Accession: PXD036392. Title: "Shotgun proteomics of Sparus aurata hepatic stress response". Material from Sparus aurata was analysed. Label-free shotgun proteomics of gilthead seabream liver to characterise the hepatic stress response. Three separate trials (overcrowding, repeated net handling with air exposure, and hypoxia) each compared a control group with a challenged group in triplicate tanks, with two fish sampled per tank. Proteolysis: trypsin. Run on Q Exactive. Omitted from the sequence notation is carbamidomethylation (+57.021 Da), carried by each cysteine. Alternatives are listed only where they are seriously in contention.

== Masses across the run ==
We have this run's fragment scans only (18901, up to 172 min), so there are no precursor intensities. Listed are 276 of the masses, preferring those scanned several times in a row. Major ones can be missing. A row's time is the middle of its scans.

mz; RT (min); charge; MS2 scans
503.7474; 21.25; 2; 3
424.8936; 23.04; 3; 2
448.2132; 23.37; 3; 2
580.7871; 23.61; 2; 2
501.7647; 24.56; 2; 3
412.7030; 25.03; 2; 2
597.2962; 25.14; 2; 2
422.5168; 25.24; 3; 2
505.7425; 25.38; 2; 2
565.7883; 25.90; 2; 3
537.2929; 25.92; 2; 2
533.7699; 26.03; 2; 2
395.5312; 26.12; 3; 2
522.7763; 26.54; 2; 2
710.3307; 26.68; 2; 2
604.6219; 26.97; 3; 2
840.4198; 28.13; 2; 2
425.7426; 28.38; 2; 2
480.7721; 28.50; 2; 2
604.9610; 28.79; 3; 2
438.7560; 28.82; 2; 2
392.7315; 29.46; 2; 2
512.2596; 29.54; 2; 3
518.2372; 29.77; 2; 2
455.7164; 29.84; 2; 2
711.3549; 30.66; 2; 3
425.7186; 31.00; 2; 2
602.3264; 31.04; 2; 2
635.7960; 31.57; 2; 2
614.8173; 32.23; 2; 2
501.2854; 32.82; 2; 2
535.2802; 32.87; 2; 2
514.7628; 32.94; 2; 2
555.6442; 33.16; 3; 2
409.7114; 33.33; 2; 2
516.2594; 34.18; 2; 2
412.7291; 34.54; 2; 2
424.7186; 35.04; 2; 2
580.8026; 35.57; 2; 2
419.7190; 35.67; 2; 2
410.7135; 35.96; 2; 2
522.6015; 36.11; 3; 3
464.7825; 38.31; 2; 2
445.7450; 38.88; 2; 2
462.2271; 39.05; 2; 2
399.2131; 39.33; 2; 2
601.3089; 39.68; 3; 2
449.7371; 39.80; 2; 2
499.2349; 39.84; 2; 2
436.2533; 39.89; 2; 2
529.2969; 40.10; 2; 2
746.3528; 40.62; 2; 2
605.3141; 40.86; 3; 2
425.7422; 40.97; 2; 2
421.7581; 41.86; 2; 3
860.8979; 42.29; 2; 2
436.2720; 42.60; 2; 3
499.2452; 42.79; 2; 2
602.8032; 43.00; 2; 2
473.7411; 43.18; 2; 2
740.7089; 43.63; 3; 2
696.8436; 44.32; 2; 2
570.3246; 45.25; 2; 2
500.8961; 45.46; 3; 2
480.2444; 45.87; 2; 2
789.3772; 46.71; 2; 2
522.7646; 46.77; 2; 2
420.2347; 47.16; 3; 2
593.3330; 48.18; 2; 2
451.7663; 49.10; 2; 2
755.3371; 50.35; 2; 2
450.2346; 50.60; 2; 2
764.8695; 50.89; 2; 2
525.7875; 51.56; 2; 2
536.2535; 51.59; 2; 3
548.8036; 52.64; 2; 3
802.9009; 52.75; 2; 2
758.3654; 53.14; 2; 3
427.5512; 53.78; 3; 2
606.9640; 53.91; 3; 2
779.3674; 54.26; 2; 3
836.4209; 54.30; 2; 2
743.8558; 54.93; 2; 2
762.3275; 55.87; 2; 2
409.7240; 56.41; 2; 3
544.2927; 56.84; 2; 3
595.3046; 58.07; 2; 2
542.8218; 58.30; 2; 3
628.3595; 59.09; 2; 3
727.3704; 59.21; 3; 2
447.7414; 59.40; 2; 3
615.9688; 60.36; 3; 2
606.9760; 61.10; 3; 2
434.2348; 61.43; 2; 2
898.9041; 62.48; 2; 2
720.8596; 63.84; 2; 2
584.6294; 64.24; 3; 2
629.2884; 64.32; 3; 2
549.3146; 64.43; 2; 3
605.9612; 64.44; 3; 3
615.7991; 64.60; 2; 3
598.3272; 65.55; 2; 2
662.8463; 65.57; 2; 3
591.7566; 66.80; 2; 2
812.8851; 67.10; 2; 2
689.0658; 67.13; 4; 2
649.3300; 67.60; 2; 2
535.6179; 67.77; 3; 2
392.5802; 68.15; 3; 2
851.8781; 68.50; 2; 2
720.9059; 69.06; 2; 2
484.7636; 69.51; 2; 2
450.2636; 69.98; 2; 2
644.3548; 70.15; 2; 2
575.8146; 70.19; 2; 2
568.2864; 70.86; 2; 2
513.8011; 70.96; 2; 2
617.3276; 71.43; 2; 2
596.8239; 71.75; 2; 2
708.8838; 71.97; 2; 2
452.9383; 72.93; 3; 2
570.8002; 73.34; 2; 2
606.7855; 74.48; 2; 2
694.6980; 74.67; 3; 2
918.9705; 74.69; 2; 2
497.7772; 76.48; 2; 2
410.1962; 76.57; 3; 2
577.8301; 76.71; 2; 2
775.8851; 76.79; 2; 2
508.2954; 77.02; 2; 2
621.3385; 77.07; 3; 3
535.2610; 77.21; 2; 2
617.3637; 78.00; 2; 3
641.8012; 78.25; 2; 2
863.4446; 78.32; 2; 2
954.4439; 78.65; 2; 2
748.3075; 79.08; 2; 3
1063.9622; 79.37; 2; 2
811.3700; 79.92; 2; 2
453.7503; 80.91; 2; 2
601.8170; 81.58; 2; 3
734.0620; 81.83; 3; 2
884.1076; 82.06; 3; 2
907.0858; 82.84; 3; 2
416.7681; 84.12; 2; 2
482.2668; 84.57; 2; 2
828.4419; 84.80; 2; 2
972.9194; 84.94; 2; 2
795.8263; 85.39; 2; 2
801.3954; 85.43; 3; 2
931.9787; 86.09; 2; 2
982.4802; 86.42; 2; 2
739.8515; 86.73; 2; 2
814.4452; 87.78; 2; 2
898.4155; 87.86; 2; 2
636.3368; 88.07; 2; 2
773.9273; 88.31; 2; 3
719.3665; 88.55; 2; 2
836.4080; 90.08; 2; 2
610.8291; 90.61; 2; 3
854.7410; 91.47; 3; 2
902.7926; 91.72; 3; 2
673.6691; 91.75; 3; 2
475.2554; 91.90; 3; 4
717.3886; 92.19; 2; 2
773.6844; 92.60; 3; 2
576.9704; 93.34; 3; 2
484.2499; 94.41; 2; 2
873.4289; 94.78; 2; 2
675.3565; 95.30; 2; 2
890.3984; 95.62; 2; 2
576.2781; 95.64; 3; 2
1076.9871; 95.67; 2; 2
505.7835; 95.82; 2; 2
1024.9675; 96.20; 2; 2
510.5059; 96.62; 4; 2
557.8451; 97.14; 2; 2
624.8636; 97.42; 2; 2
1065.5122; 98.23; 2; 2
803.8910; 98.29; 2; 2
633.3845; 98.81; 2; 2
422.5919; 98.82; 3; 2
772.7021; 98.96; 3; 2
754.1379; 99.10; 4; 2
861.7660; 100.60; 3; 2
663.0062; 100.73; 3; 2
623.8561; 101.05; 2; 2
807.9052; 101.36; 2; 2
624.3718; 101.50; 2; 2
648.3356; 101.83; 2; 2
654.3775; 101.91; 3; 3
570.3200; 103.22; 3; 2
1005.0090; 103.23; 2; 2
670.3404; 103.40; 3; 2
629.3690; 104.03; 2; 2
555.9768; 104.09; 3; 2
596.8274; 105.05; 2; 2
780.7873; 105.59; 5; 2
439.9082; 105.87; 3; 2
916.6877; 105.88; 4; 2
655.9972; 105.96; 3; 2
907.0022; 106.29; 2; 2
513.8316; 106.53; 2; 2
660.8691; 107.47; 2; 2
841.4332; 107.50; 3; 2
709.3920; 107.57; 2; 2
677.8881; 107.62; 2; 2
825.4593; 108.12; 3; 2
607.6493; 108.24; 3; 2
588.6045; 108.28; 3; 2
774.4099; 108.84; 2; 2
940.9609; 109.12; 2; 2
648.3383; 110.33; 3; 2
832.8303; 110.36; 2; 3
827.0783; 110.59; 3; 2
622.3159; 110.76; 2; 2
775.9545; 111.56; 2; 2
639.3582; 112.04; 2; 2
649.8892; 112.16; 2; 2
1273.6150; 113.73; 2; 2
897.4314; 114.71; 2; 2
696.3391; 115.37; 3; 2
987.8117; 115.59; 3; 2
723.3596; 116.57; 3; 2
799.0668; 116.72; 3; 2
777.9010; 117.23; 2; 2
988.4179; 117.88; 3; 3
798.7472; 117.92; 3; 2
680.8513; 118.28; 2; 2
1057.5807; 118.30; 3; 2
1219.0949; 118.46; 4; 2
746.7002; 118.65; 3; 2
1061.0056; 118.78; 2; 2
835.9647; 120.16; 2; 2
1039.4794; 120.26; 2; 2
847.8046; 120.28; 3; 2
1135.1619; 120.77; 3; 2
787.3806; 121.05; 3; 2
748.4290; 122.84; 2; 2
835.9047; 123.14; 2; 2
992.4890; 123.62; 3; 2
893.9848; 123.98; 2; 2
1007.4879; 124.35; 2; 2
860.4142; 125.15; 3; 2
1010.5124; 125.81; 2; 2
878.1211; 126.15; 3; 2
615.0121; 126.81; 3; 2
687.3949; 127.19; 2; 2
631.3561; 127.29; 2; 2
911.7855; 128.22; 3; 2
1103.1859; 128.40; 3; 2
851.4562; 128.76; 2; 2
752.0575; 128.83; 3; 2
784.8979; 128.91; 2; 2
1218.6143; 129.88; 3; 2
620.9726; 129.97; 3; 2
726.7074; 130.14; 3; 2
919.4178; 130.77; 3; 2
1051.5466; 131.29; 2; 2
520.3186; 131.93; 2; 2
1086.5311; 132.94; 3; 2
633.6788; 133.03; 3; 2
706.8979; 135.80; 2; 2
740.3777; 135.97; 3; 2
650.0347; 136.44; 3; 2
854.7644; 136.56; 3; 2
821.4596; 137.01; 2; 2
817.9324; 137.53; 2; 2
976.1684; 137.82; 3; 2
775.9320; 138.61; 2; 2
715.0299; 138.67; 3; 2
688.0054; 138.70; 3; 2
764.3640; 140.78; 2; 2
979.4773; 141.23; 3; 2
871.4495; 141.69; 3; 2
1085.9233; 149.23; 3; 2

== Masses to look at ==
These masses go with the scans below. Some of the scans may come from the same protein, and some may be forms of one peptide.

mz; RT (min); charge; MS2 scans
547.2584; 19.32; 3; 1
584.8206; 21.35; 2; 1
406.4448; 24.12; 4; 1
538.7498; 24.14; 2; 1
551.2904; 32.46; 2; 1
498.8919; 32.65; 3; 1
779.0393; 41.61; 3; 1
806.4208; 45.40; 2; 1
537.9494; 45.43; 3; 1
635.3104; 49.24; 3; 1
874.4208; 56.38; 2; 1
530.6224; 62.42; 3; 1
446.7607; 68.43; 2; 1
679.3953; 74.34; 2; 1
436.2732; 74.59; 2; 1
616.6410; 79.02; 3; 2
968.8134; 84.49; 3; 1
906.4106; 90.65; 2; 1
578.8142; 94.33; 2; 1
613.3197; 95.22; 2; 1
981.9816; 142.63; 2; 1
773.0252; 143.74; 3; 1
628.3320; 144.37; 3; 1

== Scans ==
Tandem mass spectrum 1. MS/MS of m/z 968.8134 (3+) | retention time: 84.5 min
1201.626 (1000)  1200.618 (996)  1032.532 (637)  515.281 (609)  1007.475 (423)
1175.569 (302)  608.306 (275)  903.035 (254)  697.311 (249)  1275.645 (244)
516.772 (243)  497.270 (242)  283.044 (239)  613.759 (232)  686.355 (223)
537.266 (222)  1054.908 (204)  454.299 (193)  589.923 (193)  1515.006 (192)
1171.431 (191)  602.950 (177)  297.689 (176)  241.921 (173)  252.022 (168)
Best candidate: AAPAPAEAAEQPAVTEEAPAPASYVPSPSK
Confidence: tentative, 60%
Next best: none
Protein: Reticulon (rtn4a, A0A671YGD4), if the peptide is right
Assigned peaks: y(12) iso1 (1201.626) | y(12) (1200.618) | y(10) (1032.532) | y(5) (515.281) | b(11) (1007.475) | b(13) (1175.569) | b(7) (608.306) | y(10) 2+ (516.772) | y(5)-H2O (497.270) | int PAPAEA (537.266)

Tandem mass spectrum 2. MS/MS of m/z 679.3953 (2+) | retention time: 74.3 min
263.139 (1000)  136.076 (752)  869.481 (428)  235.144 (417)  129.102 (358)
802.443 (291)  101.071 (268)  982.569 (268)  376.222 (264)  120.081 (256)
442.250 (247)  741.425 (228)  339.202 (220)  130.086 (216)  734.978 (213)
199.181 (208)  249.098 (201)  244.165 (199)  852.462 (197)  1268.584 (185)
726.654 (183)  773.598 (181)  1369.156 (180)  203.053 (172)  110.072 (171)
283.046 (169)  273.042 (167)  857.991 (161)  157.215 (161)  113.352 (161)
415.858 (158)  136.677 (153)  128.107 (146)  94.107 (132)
Best candidate: VYIIQAQGLQPK
Confidence: good, 90%
Next best: none
Protein: Dysferlin, limb girdle muscular dystrophy 2B (autosomal recessive) (DYSF, A0A671V9F6)
Assigned peaks: b(2) (263.139) | imm Y (136.076) | y(8) (869.481) | a(2) (235.144) | y(1)-H2O (129.102) | imm Q (101.071) | y(9) (982.569) | b(3) (376.222) | y(7) (741.425) | int LQP (339.202) | y(1)-NH3 (130.086) | y(2) (244.165) | y(8)-NH3 (852.462)

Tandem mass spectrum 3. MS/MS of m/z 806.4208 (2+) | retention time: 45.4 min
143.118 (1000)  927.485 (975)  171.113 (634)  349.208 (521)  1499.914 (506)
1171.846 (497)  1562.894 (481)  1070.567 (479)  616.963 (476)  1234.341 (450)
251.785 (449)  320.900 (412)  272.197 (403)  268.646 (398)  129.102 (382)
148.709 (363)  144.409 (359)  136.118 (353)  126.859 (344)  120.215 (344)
Best candidate: AVEGSLQHVVNETTK
Confidence: tentative, 60%
Next best: none
Protein: Mitochondrial carrier homolog 2 (MTCH2, A0A671U9K9), if the peptide is right
Assigned peaks: a(2) (143.118) | y(8) (927.485) | b(2) (171.113) | y(3) (349.208) | y(1)-H2O (129.102)

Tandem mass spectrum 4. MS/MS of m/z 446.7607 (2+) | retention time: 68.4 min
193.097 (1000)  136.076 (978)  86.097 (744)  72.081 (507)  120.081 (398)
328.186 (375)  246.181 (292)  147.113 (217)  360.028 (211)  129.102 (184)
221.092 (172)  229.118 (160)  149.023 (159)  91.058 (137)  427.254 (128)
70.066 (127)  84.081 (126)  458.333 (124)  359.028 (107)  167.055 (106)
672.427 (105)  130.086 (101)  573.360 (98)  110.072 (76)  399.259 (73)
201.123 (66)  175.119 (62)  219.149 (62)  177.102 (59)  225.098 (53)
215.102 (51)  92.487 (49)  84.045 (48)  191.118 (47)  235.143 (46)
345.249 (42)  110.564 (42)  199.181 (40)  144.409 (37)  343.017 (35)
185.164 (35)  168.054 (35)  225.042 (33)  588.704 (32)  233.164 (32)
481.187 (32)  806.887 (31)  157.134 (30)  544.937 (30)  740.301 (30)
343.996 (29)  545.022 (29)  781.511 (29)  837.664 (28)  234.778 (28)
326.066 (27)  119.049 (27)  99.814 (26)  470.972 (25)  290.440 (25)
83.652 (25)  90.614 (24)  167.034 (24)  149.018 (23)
Best candidate: GYVDLVVK
Confidence: firm, 99%
Next best: none
Protein: NADH-cytochrome b5 reductase (CYB5R3, A0A671XFI9)
Assigned peaks: a(2) (193.097) | imm Y (136.076) | imm L/I (86.097) | imm V (72.081) | int VDL (328.186) | y(2) (246.181) | y(1) (147.113) | y(1)-H2O (129.102) | b(2) (221.092) | int DL (229.118) | int VDLV (427.254) | imm K-NH3 (84.081) | y(4) (458.333) | y(6) (672.427) | y(1)-NH3 (130.086) | y(5) (573.360) | int DL-CO (201.123) | int VD (215.102) | y(3) (345.249)

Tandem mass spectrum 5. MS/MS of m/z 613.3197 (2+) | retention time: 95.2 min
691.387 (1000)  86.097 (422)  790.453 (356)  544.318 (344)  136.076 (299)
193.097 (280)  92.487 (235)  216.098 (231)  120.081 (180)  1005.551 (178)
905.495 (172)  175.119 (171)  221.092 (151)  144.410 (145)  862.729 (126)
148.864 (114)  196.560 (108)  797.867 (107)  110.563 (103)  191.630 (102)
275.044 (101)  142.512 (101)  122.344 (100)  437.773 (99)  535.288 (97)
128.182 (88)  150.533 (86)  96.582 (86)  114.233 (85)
Best candidate: GYTNVFNALAR
Confidence: firm, 99%
Next best: none
Protein: Mitochondrial 2-oxoglutarate/malate carrier protein (SLC25A11, A0A671WW28)
Assigned peaks: y(6) (691.387) | imm L/I (86.097) | y(7) (790.453) | y(5) (544.318) | imm Y (136.076) | a(2) (193.097) | int TN (216.098) | imm F (120.081) | y(9) (1005.551) | y(1) (175.119) | b(2) (221.092)

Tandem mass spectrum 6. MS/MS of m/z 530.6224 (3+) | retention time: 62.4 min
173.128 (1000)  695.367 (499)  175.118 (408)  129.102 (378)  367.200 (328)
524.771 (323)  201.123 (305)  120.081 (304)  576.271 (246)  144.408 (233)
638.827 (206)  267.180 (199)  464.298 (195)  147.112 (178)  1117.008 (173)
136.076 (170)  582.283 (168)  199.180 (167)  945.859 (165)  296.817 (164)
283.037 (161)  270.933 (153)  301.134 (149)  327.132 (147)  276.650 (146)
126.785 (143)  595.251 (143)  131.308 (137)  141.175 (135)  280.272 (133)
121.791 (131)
Best candidate: TVLLDVTDSESVRR
Confidence: good, 90%
Next best: none
Protein: Retinol dehydrogenase 1 (rdh1, A0A671YT31)
Assigned peaks: a(2) (173.128) | y(12) 2+ (695.367) | y(1) (175.118) | y(6) 2+ (367.200) | y(9) 2+ (524.771) | b(2) (201.123) | y(11) 2+ (638.827) | y(10) 2+ (582.283)

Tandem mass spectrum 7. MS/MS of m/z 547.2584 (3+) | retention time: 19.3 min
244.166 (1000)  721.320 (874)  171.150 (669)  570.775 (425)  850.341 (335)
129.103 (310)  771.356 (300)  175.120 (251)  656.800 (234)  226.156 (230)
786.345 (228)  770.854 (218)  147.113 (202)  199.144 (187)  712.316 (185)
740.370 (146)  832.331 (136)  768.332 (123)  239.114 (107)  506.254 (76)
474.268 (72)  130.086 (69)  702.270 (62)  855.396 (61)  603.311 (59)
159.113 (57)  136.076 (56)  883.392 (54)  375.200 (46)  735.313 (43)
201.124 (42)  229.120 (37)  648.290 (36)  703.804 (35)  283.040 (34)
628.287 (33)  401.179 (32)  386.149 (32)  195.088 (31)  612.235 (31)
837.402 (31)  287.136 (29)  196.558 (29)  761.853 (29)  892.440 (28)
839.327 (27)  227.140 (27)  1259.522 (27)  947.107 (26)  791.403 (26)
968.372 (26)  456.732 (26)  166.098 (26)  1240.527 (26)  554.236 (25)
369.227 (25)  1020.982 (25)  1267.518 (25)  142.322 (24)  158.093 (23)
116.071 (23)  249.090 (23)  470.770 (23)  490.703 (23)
Best candidate: VVEGDERDHEVAER
Confidence: firm, 99%
Next best: none
Protein: Coagulation factor IX (f9b, A0A671VI56)
Assigned peaks: y(12) 2+ (721.320) | a(2) (171.150) | y(9) 2+ (570.775) | y(13) 2+ iso1 (771.356) | y(1) (175.120) | y(11) 2+ (656.800) | y(13) 2+ (770.854) | b(2) (199.144) | y(12)-H2O 2+ (712.316) | y(6) (740.370) | y(8) 2+ (506.254) | y(4) (474.268) | y(7) (855.396) | y(5) (603.311) | y(3) (375.200) | int VE-CO (201.124) | int VE (229.120) | y(11)-NH3 2+ (648.290) | y(10) 2+ (628.287) | int DER (401.179) | y(2)-NH3 (287.136) | y(13)-H2O 2+ (761.853) | y(1)-NH3 (158.093)

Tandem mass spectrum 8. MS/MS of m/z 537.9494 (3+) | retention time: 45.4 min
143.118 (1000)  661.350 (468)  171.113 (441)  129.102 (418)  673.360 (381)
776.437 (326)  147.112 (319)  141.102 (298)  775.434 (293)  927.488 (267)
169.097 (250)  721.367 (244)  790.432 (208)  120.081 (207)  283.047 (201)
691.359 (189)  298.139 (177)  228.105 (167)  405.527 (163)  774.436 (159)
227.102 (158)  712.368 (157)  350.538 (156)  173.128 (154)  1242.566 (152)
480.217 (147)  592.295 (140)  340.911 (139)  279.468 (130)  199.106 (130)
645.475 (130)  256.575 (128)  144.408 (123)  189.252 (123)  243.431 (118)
Best candidate: AVEGSLQHVVNETTK
Confidence: good, 90%
Next best: none
Protein: Mitochondrial carrier homolog 2 (MTCH2, A0A671U9K9)
Assigned peaks: a(2) (143.118) | b(2) (171.113) | y(1)-H2O (129.102) | y(1) (147.112) | y(8) (927.488) | y(13) 2+ (721.367) | y(7) (790.432) | y(6) (691.359) | y(13)-H2O 2+ (712.368) | y(5) (592.295)

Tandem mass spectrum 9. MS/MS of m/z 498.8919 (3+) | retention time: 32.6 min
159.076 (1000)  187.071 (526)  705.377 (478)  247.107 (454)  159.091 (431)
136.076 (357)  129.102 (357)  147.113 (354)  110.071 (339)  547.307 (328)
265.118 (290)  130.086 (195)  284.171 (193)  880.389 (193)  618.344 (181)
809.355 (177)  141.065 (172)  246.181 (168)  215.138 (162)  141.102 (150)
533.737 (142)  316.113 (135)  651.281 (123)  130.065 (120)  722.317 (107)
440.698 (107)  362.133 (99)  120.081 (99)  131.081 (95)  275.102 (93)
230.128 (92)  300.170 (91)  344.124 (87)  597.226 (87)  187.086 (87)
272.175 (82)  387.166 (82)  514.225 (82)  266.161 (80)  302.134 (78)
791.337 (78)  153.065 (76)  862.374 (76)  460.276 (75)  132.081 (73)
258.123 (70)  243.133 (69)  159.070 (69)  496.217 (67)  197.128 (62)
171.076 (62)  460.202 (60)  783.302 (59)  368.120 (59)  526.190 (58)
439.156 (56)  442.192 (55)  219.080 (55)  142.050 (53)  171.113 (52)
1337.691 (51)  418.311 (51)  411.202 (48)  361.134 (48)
Best candidate: DAELWASAHDDHK
Confidence: firm, 99%
Next best: none
Protein: Saxitoxin and tetrodotoxin-binding protein 1-like (LOC115577674, A0A671UWA6)
Assigned peaks: a(2) (159.076) | b(2) (187.071) | imm W (159.091) | y(1)-H2O (129.102) | y(1) (147.113) | imm H (110.071) | y(1)-NH3 (130.086) | y(2) (284.171) | y(8) (880.389) | y(7) (809.355) | int EL-CO (215.138) | y(9) 2+ (533.737) | b(3) (316.113) | y(5) (651.281) | y(6) (722.317) | y(8) 2+ (440.698) | int WA-CO (230.128) | int LW (300.170) | int LW-CO (272.175) | y(4) (514.225) | y(2)-H2O (266.161) | y(7)-H2O (791.337) | y(8)-H2O (862.374) | int WA (258.123) | int EL (243.133) | y(4)-H2O (496.217) | int HDD (368.120) | int AHDD (439.156)

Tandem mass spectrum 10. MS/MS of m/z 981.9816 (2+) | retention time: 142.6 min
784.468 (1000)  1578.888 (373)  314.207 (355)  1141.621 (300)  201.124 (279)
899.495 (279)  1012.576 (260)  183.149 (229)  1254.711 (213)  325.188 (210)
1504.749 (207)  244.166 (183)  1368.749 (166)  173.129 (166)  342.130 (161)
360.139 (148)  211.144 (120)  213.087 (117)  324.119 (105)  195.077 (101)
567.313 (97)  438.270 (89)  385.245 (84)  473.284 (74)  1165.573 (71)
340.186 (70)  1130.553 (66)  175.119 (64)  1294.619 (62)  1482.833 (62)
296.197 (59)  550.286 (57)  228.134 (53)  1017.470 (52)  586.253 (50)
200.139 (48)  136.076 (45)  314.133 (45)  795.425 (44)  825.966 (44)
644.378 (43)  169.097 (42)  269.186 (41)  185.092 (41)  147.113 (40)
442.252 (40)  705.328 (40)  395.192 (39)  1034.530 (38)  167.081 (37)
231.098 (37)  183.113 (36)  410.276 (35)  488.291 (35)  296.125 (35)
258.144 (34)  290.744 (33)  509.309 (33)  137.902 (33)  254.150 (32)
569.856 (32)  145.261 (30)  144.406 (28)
Best candidate: ETEVPLEMDFQGVLMPK
Confidence: firm, 99%
Next best: none
Protein: a variant or close relative of Cytochrome P450 3A (LOC115579252, A0A671TVE8)
Assigned peaks: y(13) (1504.749) | y(2) (244.166) | b(3)-H2O (342.130) | b(3) (360.139) | b(2)-H2O (213.087) | y(10) (1165.573) | y(11) (1294.619) | y(6) (644.378) | y(1) (147.113) | y(9) (1034.530) | b(2) (231.098) | y(4) (488.291)
Further peaks fit a co-eluting peptide: SLLAPLNLEIDPTIQAVR, 2+, precursor 982.06. Ions: y(1) (175.119) | b(2) (201.124) | b(3) (314.207) | b(4) (385.245) | y(4) (473.284) | y(7) (784.468) | y(8) (899.495) | y(9) (1012.576) | y(10) (1141.621) | y(11) (1254.711) | y(12) (1368.749) | y(14) (1578.888)

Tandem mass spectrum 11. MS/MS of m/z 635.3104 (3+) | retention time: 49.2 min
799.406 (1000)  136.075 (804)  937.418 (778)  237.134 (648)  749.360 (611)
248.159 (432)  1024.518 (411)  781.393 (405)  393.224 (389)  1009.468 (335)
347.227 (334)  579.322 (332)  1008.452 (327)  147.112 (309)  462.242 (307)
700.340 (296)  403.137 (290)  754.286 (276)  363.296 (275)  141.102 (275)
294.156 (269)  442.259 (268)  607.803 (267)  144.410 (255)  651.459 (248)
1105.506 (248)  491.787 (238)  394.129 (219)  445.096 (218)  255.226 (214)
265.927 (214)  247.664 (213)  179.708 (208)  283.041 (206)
Best candidate: VHGVVSYGPAGMCNQVTK
Confidence: firm, 99%
Next best: none
Protein: Elastase-1-like (LOC115570425, A0A671XNM8)
Assigned peaks: b(8) (799.406) | imm Y (136.075) | y(8) (937.418) | b(2) (237.134) | y(6) (749.360) | y(2) (248.159) | b(11) (1024.518) | b(8)-H2O (781.393) | b(4) (393.224) | y(3) (347.227) | b(6) (579.322) | y(9) (1008.452) | y(1) (147.112) | int CNQ (403.137) | b(3) (294.156) | y(10) (1105.506)

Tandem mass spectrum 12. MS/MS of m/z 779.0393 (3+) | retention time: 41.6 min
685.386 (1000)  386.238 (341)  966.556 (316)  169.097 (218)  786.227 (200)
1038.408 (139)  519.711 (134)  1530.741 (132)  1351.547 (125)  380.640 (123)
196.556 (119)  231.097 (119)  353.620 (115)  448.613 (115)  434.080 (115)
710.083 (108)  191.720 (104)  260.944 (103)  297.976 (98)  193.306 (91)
Best candidate: AQEEEHGGEATETPAIPTTPAAK
Confidence: tentative, 60%
Next best: none
Protein: ASPSCR1 tether for SLC2A4, UBX domain containing (aspscr1, A0A671TLF3), if the peptide is right
Assigned peaks: y(7) (685.386) | y(4) (386.238) | y(10) (966.556) | int PA (169.097) | b(10) (1038.408) | b(10) 2+ (519.711) | b(13)-H2O (1351.547) | int TE (231.097)

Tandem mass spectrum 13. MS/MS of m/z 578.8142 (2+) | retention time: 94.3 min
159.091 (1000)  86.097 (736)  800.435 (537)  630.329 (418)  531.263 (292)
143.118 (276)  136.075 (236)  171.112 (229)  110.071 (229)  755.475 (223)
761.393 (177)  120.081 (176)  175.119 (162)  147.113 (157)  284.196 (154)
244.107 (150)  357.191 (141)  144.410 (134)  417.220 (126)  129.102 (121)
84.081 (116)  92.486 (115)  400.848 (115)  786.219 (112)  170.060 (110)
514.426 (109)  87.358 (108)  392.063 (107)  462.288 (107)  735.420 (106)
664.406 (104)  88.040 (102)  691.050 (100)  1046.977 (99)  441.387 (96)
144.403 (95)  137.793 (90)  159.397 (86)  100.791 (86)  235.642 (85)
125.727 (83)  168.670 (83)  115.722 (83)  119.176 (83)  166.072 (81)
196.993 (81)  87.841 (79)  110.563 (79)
Best candidate: GLWGLVNNAGR
Confidence: firm, 99%
Next best: none
Protein: Retinol dehydrogenase 1 (rdh1, A0A671YT31)
Assigned peaks: imm W (159.091) | imm L/I (86.097) | y(8) (800.435) | y(6) (630.329) | y(5) (531.263) | a(2) (143.118) | b(2) (171.112) | y(1) (175.119) | int WG (244.107) | b(3) (357.191) | y(4) (417.220)

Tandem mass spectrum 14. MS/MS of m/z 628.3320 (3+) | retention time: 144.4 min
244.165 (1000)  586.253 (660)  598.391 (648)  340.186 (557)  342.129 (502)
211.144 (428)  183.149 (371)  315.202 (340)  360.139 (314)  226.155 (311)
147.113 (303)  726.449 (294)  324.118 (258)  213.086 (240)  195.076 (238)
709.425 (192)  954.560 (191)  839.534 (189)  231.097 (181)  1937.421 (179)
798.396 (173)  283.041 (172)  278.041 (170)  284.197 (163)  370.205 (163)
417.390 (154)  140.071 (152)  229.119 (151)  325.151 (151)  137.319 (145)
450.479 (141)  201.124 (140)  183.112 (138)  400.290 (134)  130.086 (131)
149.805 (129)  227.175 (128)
Best candidate: ETEVPLEMDIQGLLAPK
Confidence: firm, 99%
Next best: none
Protein: a variant or close relative of Cytochrome P450 3A (LOC115579252, A0A671TVE8)
Assigned peaks: y(2) (244.165) | int PLEMD (586.253) | y(6) (598.391) | int PLE (340.186) | b(3)-H2O (342.129) | int PL (211.144) | int PL-CO (183.149) | y(3) (315.202) | b(3) (360.139) | y(2)-H2O (226.155) | y(1) (147.113) | y(7) (726.449) | b(2)-H2O (213.086) | y(7)-NH3 (709.425) | y(9) (954.560) | y(8) (839.534) | b(2) (231.097) | int GLL (284.197) | int EV (229.119) | int EV-CO (201.124) | y(1)-NH3 (130.086) | int LL (227.175)

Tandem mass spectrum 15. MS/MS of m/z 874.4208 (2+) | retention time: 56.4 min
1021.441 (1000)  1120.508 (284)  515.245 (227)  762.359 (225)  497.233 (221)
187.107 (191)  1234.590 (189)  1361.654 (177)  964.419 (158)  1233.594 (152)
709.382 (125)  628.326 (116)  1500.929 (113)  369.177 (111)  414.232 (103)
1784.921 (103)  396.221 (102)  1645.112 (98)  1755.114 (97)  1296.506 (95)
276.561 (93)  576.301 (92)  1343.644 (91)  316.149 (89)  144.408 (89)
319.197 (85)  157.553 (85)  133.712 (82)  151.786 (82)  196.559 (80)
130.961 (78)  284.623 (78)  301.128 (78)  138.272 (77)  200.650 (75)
Best candidate: DVTAGALVGSDGEEQTAK
Confidence: firm, 99%
Next best: none
Protein: Vitamin K-dependent gamma-carboxylase (GGCX, A1KXW0)
Assigned peaks: y(10) (1021.441) | y(11) (1120.508) | b(6) (515.245) | y(7) (762.359) | b(6)-H2O (497.233) | a(2) (187.107) | y(12) iso1 (1234.590) | y(14) (1361.654) | y(9) (964.419) | y(12) (1233.594) | b(8)-H2O (709.382) | b(7) (628.326) | b(4)-H2O (369.177) | y(5) (576.301) | y(14)-H2O (1343.644) | b(3) (316.149) | y(3) (319.197)

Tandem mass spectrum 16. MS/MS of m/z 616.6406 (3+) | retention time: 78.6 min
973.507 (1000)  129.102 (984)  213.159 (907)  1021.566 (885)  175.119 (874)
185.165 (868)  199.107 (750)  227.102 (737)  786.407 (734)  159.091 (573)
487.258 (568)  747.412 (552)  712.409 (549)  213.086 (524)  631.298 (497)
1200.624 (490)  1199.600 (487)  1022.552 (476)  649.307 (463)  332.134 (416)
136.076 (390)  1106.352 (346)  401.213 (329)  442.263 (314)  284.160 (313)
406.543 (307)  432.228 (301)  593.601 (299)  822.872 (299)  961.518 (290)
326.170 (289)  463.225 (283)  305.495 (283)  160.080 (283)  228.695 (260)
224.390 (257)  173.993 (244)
Best candidate: HPDLWPEPEAFKPER
Confidence: good, 90%
Next best: none
Protein: a variant or close relative of Cytochrome P450 3A (LOC115579252, A0A671TVE8)
Assigned peaks: y(8) (973.507) | y(1) (175.119) | imm W (159.091) | y(8) 2+ (487.258) | y(6) (747.412) | b(5)-H2O (631.298) | y(10) (1199.600) | b(5) (649.307) | b(3)-H2O (332.134) | y(3) (401.213) | int PDL (326.170) | b(4) (463.225)

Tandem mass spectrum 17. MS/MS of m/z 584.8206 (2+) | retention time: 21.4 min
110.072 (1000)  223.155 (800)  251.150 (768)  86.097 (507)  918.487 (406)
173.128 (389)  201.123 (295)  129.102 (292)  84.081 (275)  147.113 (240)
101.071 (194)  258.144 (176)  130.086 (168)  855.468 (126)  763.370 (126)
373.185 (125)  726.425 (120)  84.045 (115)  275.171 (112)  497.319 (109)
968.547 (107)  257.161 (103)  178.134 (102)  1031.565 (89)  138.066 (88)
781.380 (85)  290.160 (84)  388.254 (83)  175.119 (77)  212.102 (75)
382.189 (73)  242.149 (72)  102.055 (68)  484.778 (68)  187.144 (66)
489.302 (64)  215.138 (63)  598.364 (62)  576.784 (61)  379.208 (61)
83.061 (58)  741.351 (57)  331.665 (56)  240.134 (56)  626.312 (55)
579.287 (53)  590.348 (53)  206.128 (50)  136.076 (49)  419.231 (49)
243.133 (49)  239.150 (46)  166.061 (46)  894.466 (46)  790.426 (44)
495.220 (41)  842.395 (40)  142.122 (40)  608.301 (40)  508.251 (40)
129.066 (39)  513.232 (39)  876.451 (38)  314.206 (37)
Best candidate: HLGAEATTLQK
Confidence: firm, 99%
Next best: none
Protein: Coagulation factor IX (f9b, A0A671VI56)
Assigned peaks: imm H (110.072) | a(2) (223.155) | b(2) (251.150) | imm L/I (86.097) | y(9) (918.487) | y(1)-H2O (129.102) | imm K-NH3 (84.081) | y(1) (147.113) | imm Q (101.071) | y(2)-NH3 (258.144) | y(1)-NH3 (130.086) | b(8)-H2O (763.370) | imm E-H2O (84.045) | y(2) (275.171) | y(2)-H2O (257.161) | y(10) (1031.565) | b(8) (781.380) | b(3)-H2O (290.160) | y(3) (388.254) | b(8)-H2O 2+ (382.189) | int LQ (242.149) | imm E (102.055) | int TL-CO (187.144) | y(4) (489.302) | int TL (215.138) | b(4) (379.208) | b(7)-H2O 2+ (331.665) | b(6) (579.287) | y(5) (590.348) | b(9) (894.466) | y(7) (790.426) | b(5) (508.251) | int GA (129.066) | b(9)-H2O (876.451)

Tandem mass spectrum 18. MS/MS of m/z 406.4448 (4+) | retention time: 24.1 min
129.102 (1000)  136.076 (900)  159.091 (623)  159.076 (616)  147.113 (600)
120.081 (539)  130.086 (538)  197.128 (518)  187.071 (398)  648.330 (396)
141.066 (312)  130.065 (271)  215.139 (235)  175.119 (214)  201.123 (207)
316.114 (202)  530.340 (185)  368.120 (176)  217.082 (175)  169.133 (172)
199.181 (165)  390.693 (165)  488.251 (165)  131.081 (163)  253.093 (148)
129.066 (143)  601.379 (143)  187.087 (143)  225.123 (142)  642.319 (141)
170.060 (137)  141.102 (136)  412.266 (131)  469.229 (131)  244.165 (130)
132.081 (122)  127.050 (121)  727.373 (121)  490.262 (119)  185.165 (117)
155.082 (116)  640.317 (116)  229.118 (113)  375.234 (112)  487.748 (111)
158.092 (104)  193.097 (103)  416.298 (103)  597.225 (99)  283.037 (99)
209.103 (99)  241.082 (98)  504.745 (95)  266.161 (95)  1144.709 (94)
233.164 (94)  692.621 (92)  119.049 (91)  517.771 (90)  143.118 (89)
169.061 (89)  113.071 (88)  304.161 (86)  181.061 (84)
Relative to scan 9, this peptide measures about 128.10 Da heavier. Shared peaks include that scan's b(2), b(3) and y(1). Moved by the same mass, divided by the ion's charge: scan 9's y(2) to 412.266 (y(3) here), y(4) to 642.319 (y(5) here), y(8) 2+ to 504.745 (y(9) 2+ here).
Best candidate: DAELWASAHDDHKK
Confidence: firm, 99%
Next best: none
Protein: Saxitoxin and tetrodotoxin-binding protein 1-like (LOC115577674, A0A671UWA6)
Assigned peaks: y(1)-H2O (129.102) | imm W (159.091) | a(2) (159.076) | y(1) (147.113) | y(1)-NH3 (130.086) | b(2) (187.071) | b(3) (316.114) | int HDD (368.120) | y(5) (642.319) | y(3) (412.266) | y(8) 2+ (469.229) | y(9) 2+ (504.745) | b(2)-H2O (169.061)

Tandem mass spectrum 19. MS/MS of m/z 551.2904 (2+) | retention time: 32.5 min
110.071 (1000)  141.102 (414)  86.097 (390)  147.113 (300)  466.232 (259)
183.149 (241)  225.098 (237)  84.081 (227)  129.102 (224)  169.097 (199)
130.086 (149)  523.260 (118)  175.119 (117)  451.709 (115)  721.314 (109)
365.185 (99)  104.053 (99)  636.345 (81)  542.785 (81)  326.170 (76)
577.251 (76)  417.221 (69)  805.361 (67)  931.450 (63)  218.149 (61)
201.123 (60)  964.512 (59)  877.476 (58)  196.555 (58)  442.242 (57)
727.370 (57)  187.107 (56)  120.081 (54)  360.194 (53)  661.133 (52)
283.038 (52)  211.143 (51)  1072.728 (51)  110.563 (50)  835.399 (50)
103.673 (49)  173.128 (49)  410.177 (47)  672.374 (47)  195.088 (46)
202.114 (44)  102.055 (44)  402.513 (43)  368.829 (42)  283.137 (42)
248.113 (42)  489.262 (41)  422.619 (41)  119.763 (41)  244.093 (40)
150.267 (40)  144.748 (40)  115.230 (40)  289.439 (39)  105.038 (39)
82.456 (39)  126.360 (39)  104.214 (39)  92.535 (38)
Best candidate: HSANLLTSMK
Confidence: firm, 99%
Next best: none
Protein: a variant or close relative of Cytochrome P450 3A (LOC115579252, A0A671TVE8)
Assigned peaks: imm H (110.071) | imm L/I (86.097) | y(1) (147.113) | y(4) (466.232) | b(2) (225.098) | imm K-NH3 (84.081) | y(1)-H2O (129.102) | y(1)-NH3 (130.086) | b(5) (523.260) | y(3) (365.185) | imm M (104.053) | b(6) (636.345) | y(9) (964.512) | y(8) (877.476) | b(7)-H2O 2+ (360.194) | b(4) (410.177)

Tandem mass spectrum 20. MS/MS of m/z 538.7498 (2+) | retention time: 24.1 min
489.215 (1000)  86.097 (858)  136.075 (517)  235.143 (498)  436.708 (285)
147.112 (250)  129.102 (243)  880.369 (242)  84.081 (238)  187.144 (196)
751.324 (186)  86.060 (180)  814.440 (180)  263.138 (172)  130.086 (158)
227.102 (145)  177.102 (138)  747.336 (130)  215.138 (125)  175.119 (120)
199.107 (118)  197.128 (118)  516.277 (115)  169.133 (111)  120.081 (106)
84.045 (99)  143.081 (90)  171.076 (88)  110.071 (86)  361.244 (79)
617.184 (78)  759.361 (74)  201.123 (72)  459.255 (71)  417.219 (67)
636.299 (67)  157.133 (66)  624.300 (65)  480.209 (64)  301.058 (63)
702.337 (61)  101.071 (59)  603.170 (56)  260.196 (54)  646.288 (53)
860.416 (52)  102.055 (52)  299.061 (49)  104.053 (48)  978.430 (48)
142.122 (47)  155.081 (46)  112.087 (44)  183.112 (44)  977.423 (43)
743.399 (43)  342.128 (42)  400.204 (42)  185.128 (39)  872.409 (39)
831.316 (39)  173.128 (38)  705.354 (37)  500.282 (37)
Best candidate: VPEDCDTLK
Confidence: firm, 99%
Next best: none
Protein: Saxitoxin and tetrodotoxin-binding protein 1-like (LOC115577674, A0A671UWA6)
Assigned peaks: y(8) 2+ (489.215) | imm L/I (86.097) | y(1) (147.112) | y(1)-H2O (129.102) | y(7) (880.369) | imm K-NH3 (84.081) | y(6) (751.324) | y(1)-NH3 (130.086) | b(2) (197.128) | a(2) (169.133) | imm E-H2O (84.045) | y(3) (361.244) | int PEDCD (617.184) | y(5) (636.299) | y(8)-H2O 2+ (480.209) | y(2) (260.196) | imm E (102.055) | y(8) iso1 (978.430) | y(8) (977.423) | int PED (342.128)

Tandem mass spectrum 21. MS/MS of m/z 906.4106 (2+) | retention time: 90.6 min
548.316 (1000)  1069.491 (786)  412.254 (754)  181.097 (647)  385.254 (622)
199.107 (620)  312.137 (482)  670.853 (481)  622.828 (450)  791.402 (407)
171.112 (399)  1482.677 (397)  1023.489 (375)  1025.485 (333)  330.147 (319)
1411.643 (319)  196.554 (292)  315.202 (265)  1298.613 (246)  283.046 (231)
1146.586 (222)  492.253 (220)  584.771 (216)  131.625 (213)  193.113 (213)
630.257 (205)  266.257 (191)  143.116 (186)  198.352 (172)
Best candidate: PTMANDLYDQDYPIR
Confidence: good, 90%
Next best: none
Protein: Glycine amidinotransferase (GATM, A0A671XX23)
Assigned peaks: y(4) (548.316) | y(8) (1069.491) | b(2)-H2O (181.097) | y(3) (385.254) | b(2) (199.107) | b(3)-H2O (312.137) | y(6) (791.402) | a(2) (171.112) | y(12) (1482.677) | b(3) (330.147) | y(11) (1411.643) | b(6) (630.257)

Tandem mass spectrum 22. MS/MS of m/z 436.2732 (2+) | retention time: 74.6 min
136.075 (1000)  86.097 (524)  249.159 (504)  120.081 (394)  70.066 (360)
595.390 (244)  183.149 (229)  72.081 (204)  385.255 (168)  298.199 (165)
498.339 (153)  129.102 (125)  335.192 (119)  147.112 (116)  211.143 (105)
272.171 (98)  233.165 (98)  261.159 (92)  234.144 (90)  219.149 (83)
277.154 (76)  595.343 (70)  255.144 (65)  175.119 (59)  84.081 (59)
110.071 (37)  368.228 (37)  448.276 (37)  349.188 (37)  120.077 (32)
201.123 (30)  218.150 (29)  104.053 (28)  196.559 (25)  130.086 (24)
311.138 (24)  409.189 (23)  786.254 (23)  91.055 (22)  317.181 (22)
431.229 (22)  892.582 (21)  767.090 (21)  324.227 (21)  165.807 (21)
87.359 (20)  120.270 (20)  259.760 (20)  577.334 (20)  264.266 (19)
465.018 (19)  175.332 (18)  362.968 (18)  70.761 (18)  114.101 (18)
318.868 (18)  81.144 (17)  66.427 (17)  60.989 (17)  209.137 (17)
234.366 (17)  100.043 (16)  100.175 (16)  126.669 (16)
Best candidate: LYPILPR
Confidence: firm, 98%
Next best: none
Protein: a variant or close relative of Cytochrome P450 3A (LOC115579252, A0A671TVE8)
Assigned peaks: imm Y (136.075) | imm L/I (86.097) | a(2) (249.159) | imm P (70.066) | y(5) (595.390) | int PI-CO (183.149) | y(3) (385.255) | y(5) 2+ (298.199) | y(4) (498.339) | int PI (211.143) | y(2) (272.171) | b(2) (277.154) | y(2)-NH3 (255.144) | y(1) (175.119) | y(3)-NH3 (368.228) | int PIL (324.227)

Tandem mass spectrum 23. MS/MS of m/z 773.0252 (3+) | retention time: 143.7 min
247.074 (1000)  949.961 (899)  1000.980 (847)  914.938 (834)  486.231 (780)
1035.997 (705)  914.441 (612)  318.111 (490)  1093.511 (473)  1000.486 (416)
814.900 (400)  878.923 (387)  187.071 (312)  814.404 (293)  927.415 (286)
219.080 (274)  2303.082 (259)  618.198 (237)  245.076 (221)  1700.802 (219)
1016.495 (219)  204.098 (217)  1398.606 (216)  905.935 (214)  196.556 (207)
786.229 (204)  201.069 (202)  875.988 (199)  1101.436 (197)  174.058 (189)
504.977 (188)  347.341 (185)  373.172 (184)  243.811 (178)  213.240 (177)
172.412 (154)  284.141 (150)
Best candidate: MDATAAELVEERDTALDFLGQ, carrying a sodium ion in place of a proton (+21.982 Da) at an undetermined site
Confidence: tentative, 40%
Next best: none
Protein: Malate dehydrogenase (MDH1, A0A671TE49), if the peptide is right
Assigned peaks: b(2) (247.074) | y(17) 2+ (949.961) | y(18) 2+ iso1 (1000.980) | y(16) 2+ iso1 (914.938) | y(19) 2+ (1035.997) | y(16) 2+ (914.441) | b(3) (318.111) | y(20) 2+ (1093.511) | y(18) 2+ (1000.486) | y(14) 2+ iso1 (814.900) | y(15) 2+ (878.923) | y(2)-NH3 (187.071) | y(14) 2+ (814.404) | b(17) 2+ (927.415) | a(2) (219.080) | y(2) (204.098) | y(12)-NH3 (1398.606) | y(16)-NH3 2+ (905.935) | int TAAE (373.172)

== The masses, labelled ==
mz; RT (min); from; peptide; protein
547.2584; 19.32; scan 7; VVEGDERDHEVAER; f9b
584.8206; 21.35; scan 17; HLGAEATTLQK; f9b
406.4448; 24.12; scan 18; DAELWASAHDDHKK; Saxitoxin and tetrodotoxin-binding protein 1-like (A0A671UWA6)
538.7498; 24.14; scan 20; VPEDCDTLK; Saxitoxin and tetrodotoxin-binding protein 1-like (A0A671UWA6)
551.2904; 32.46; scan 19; HSANLLTSMK; a variant or close relative of Cytochrome P450 3A (A0A671TVE8)
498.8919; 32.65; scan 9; DAELWASAHDDHK; Saxitoxin and tetrodotoxin-binding protein 1-like (A0A671UWA6)
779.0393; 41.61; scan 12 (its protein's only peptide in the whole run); AQEEEHGGEATETPAIPTTPAAK (uncertain); aspscr1, if the peptide is right (rests on one peptide)
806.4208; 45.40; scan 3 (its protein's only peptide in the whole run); AVEGSLQHVVNETTK (uncertain); MTCH2, if the peptide is right (rests on one peptide)
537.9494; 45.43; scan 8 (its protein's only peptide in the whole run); AVEGSLQHVVNETTK; MTCH2 (rests on one peptide)
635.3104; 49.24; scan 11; VHGVVSYGPAGMCNQVTK; Elastase-1-like (A0A671XNM8)
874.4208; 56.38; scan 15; DVTAGALVGSDGEEQTAK; GGCX
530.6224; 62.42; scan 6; TVLLDVTDSESVRR; rdh1
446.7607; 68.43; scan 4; GYVDLVVK; CYB5R3
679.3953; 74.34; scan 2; VYIIQAQGLQPK; DYSF
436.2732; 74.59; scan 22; LYPILPR; a variant or close relative of Cytochrome P450 3A (A0A671TVE8)
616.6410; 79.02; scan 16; HPDLWPEPEAFKPER; a variant or close relative of Cytochrome P450 3A (A0A671TVE8)
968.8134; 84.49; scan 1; AAPAPAEAAEQPAVTEEAPAPASYVPSPSK (uncertain); rtn4a, if the peptide is right
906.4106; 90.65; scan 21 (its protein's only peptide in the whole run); PTMANDLYDQDYPIR; GATM (rests on one peptide)
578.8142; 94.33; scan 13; GLWGLVNNAGR; rdh1
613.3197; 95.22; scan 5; GYTNVFNALAR; SLC25A11
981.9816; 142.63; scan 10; ETEVPLEMDFQGVLMPK; a variant or close relative of Cytochrome P450 3A (A0A671TVE8)
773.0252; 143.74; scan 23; MDATAAELVEERDTALDFLGQ, carrying a sodium ion in place of a proton (+21.982 Da) at an undetermined site (only a guess); MDH1, if the peptide is right
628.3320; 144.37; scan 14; ETEVPLEMDIQGLLAPK; a variant or close relative of Cytochrome P450 3A (A0A671TVE8)

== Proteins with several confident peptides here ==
- Scans 6 and 13: 2 peptides of Retinol dehydrogenase 1 (rdh1, A0A671YT31). These scans cover residues 99-112 and 125-135 of its 337 residues.
- Scans 7 and 17: 2 peptides of Coagulation factor IX (f9b, A0A671VI56). These scans cover residues 364-377 and 440-450 of its 542 residues.
- Scans 9, 18 and 20: 3 peptides of Saxitoxin and tetrodotoxin-binding protein 1-like (LOC115577674, A0A671UWA6). These scans cover residues 21-29 and 164-177 of its 226 residues.
- Scans 10, 14, 16, 19 and 22: 5 peptides of Cytochrome P450 3A (LOC115579252, A0A671TVE8) or of its close relatives.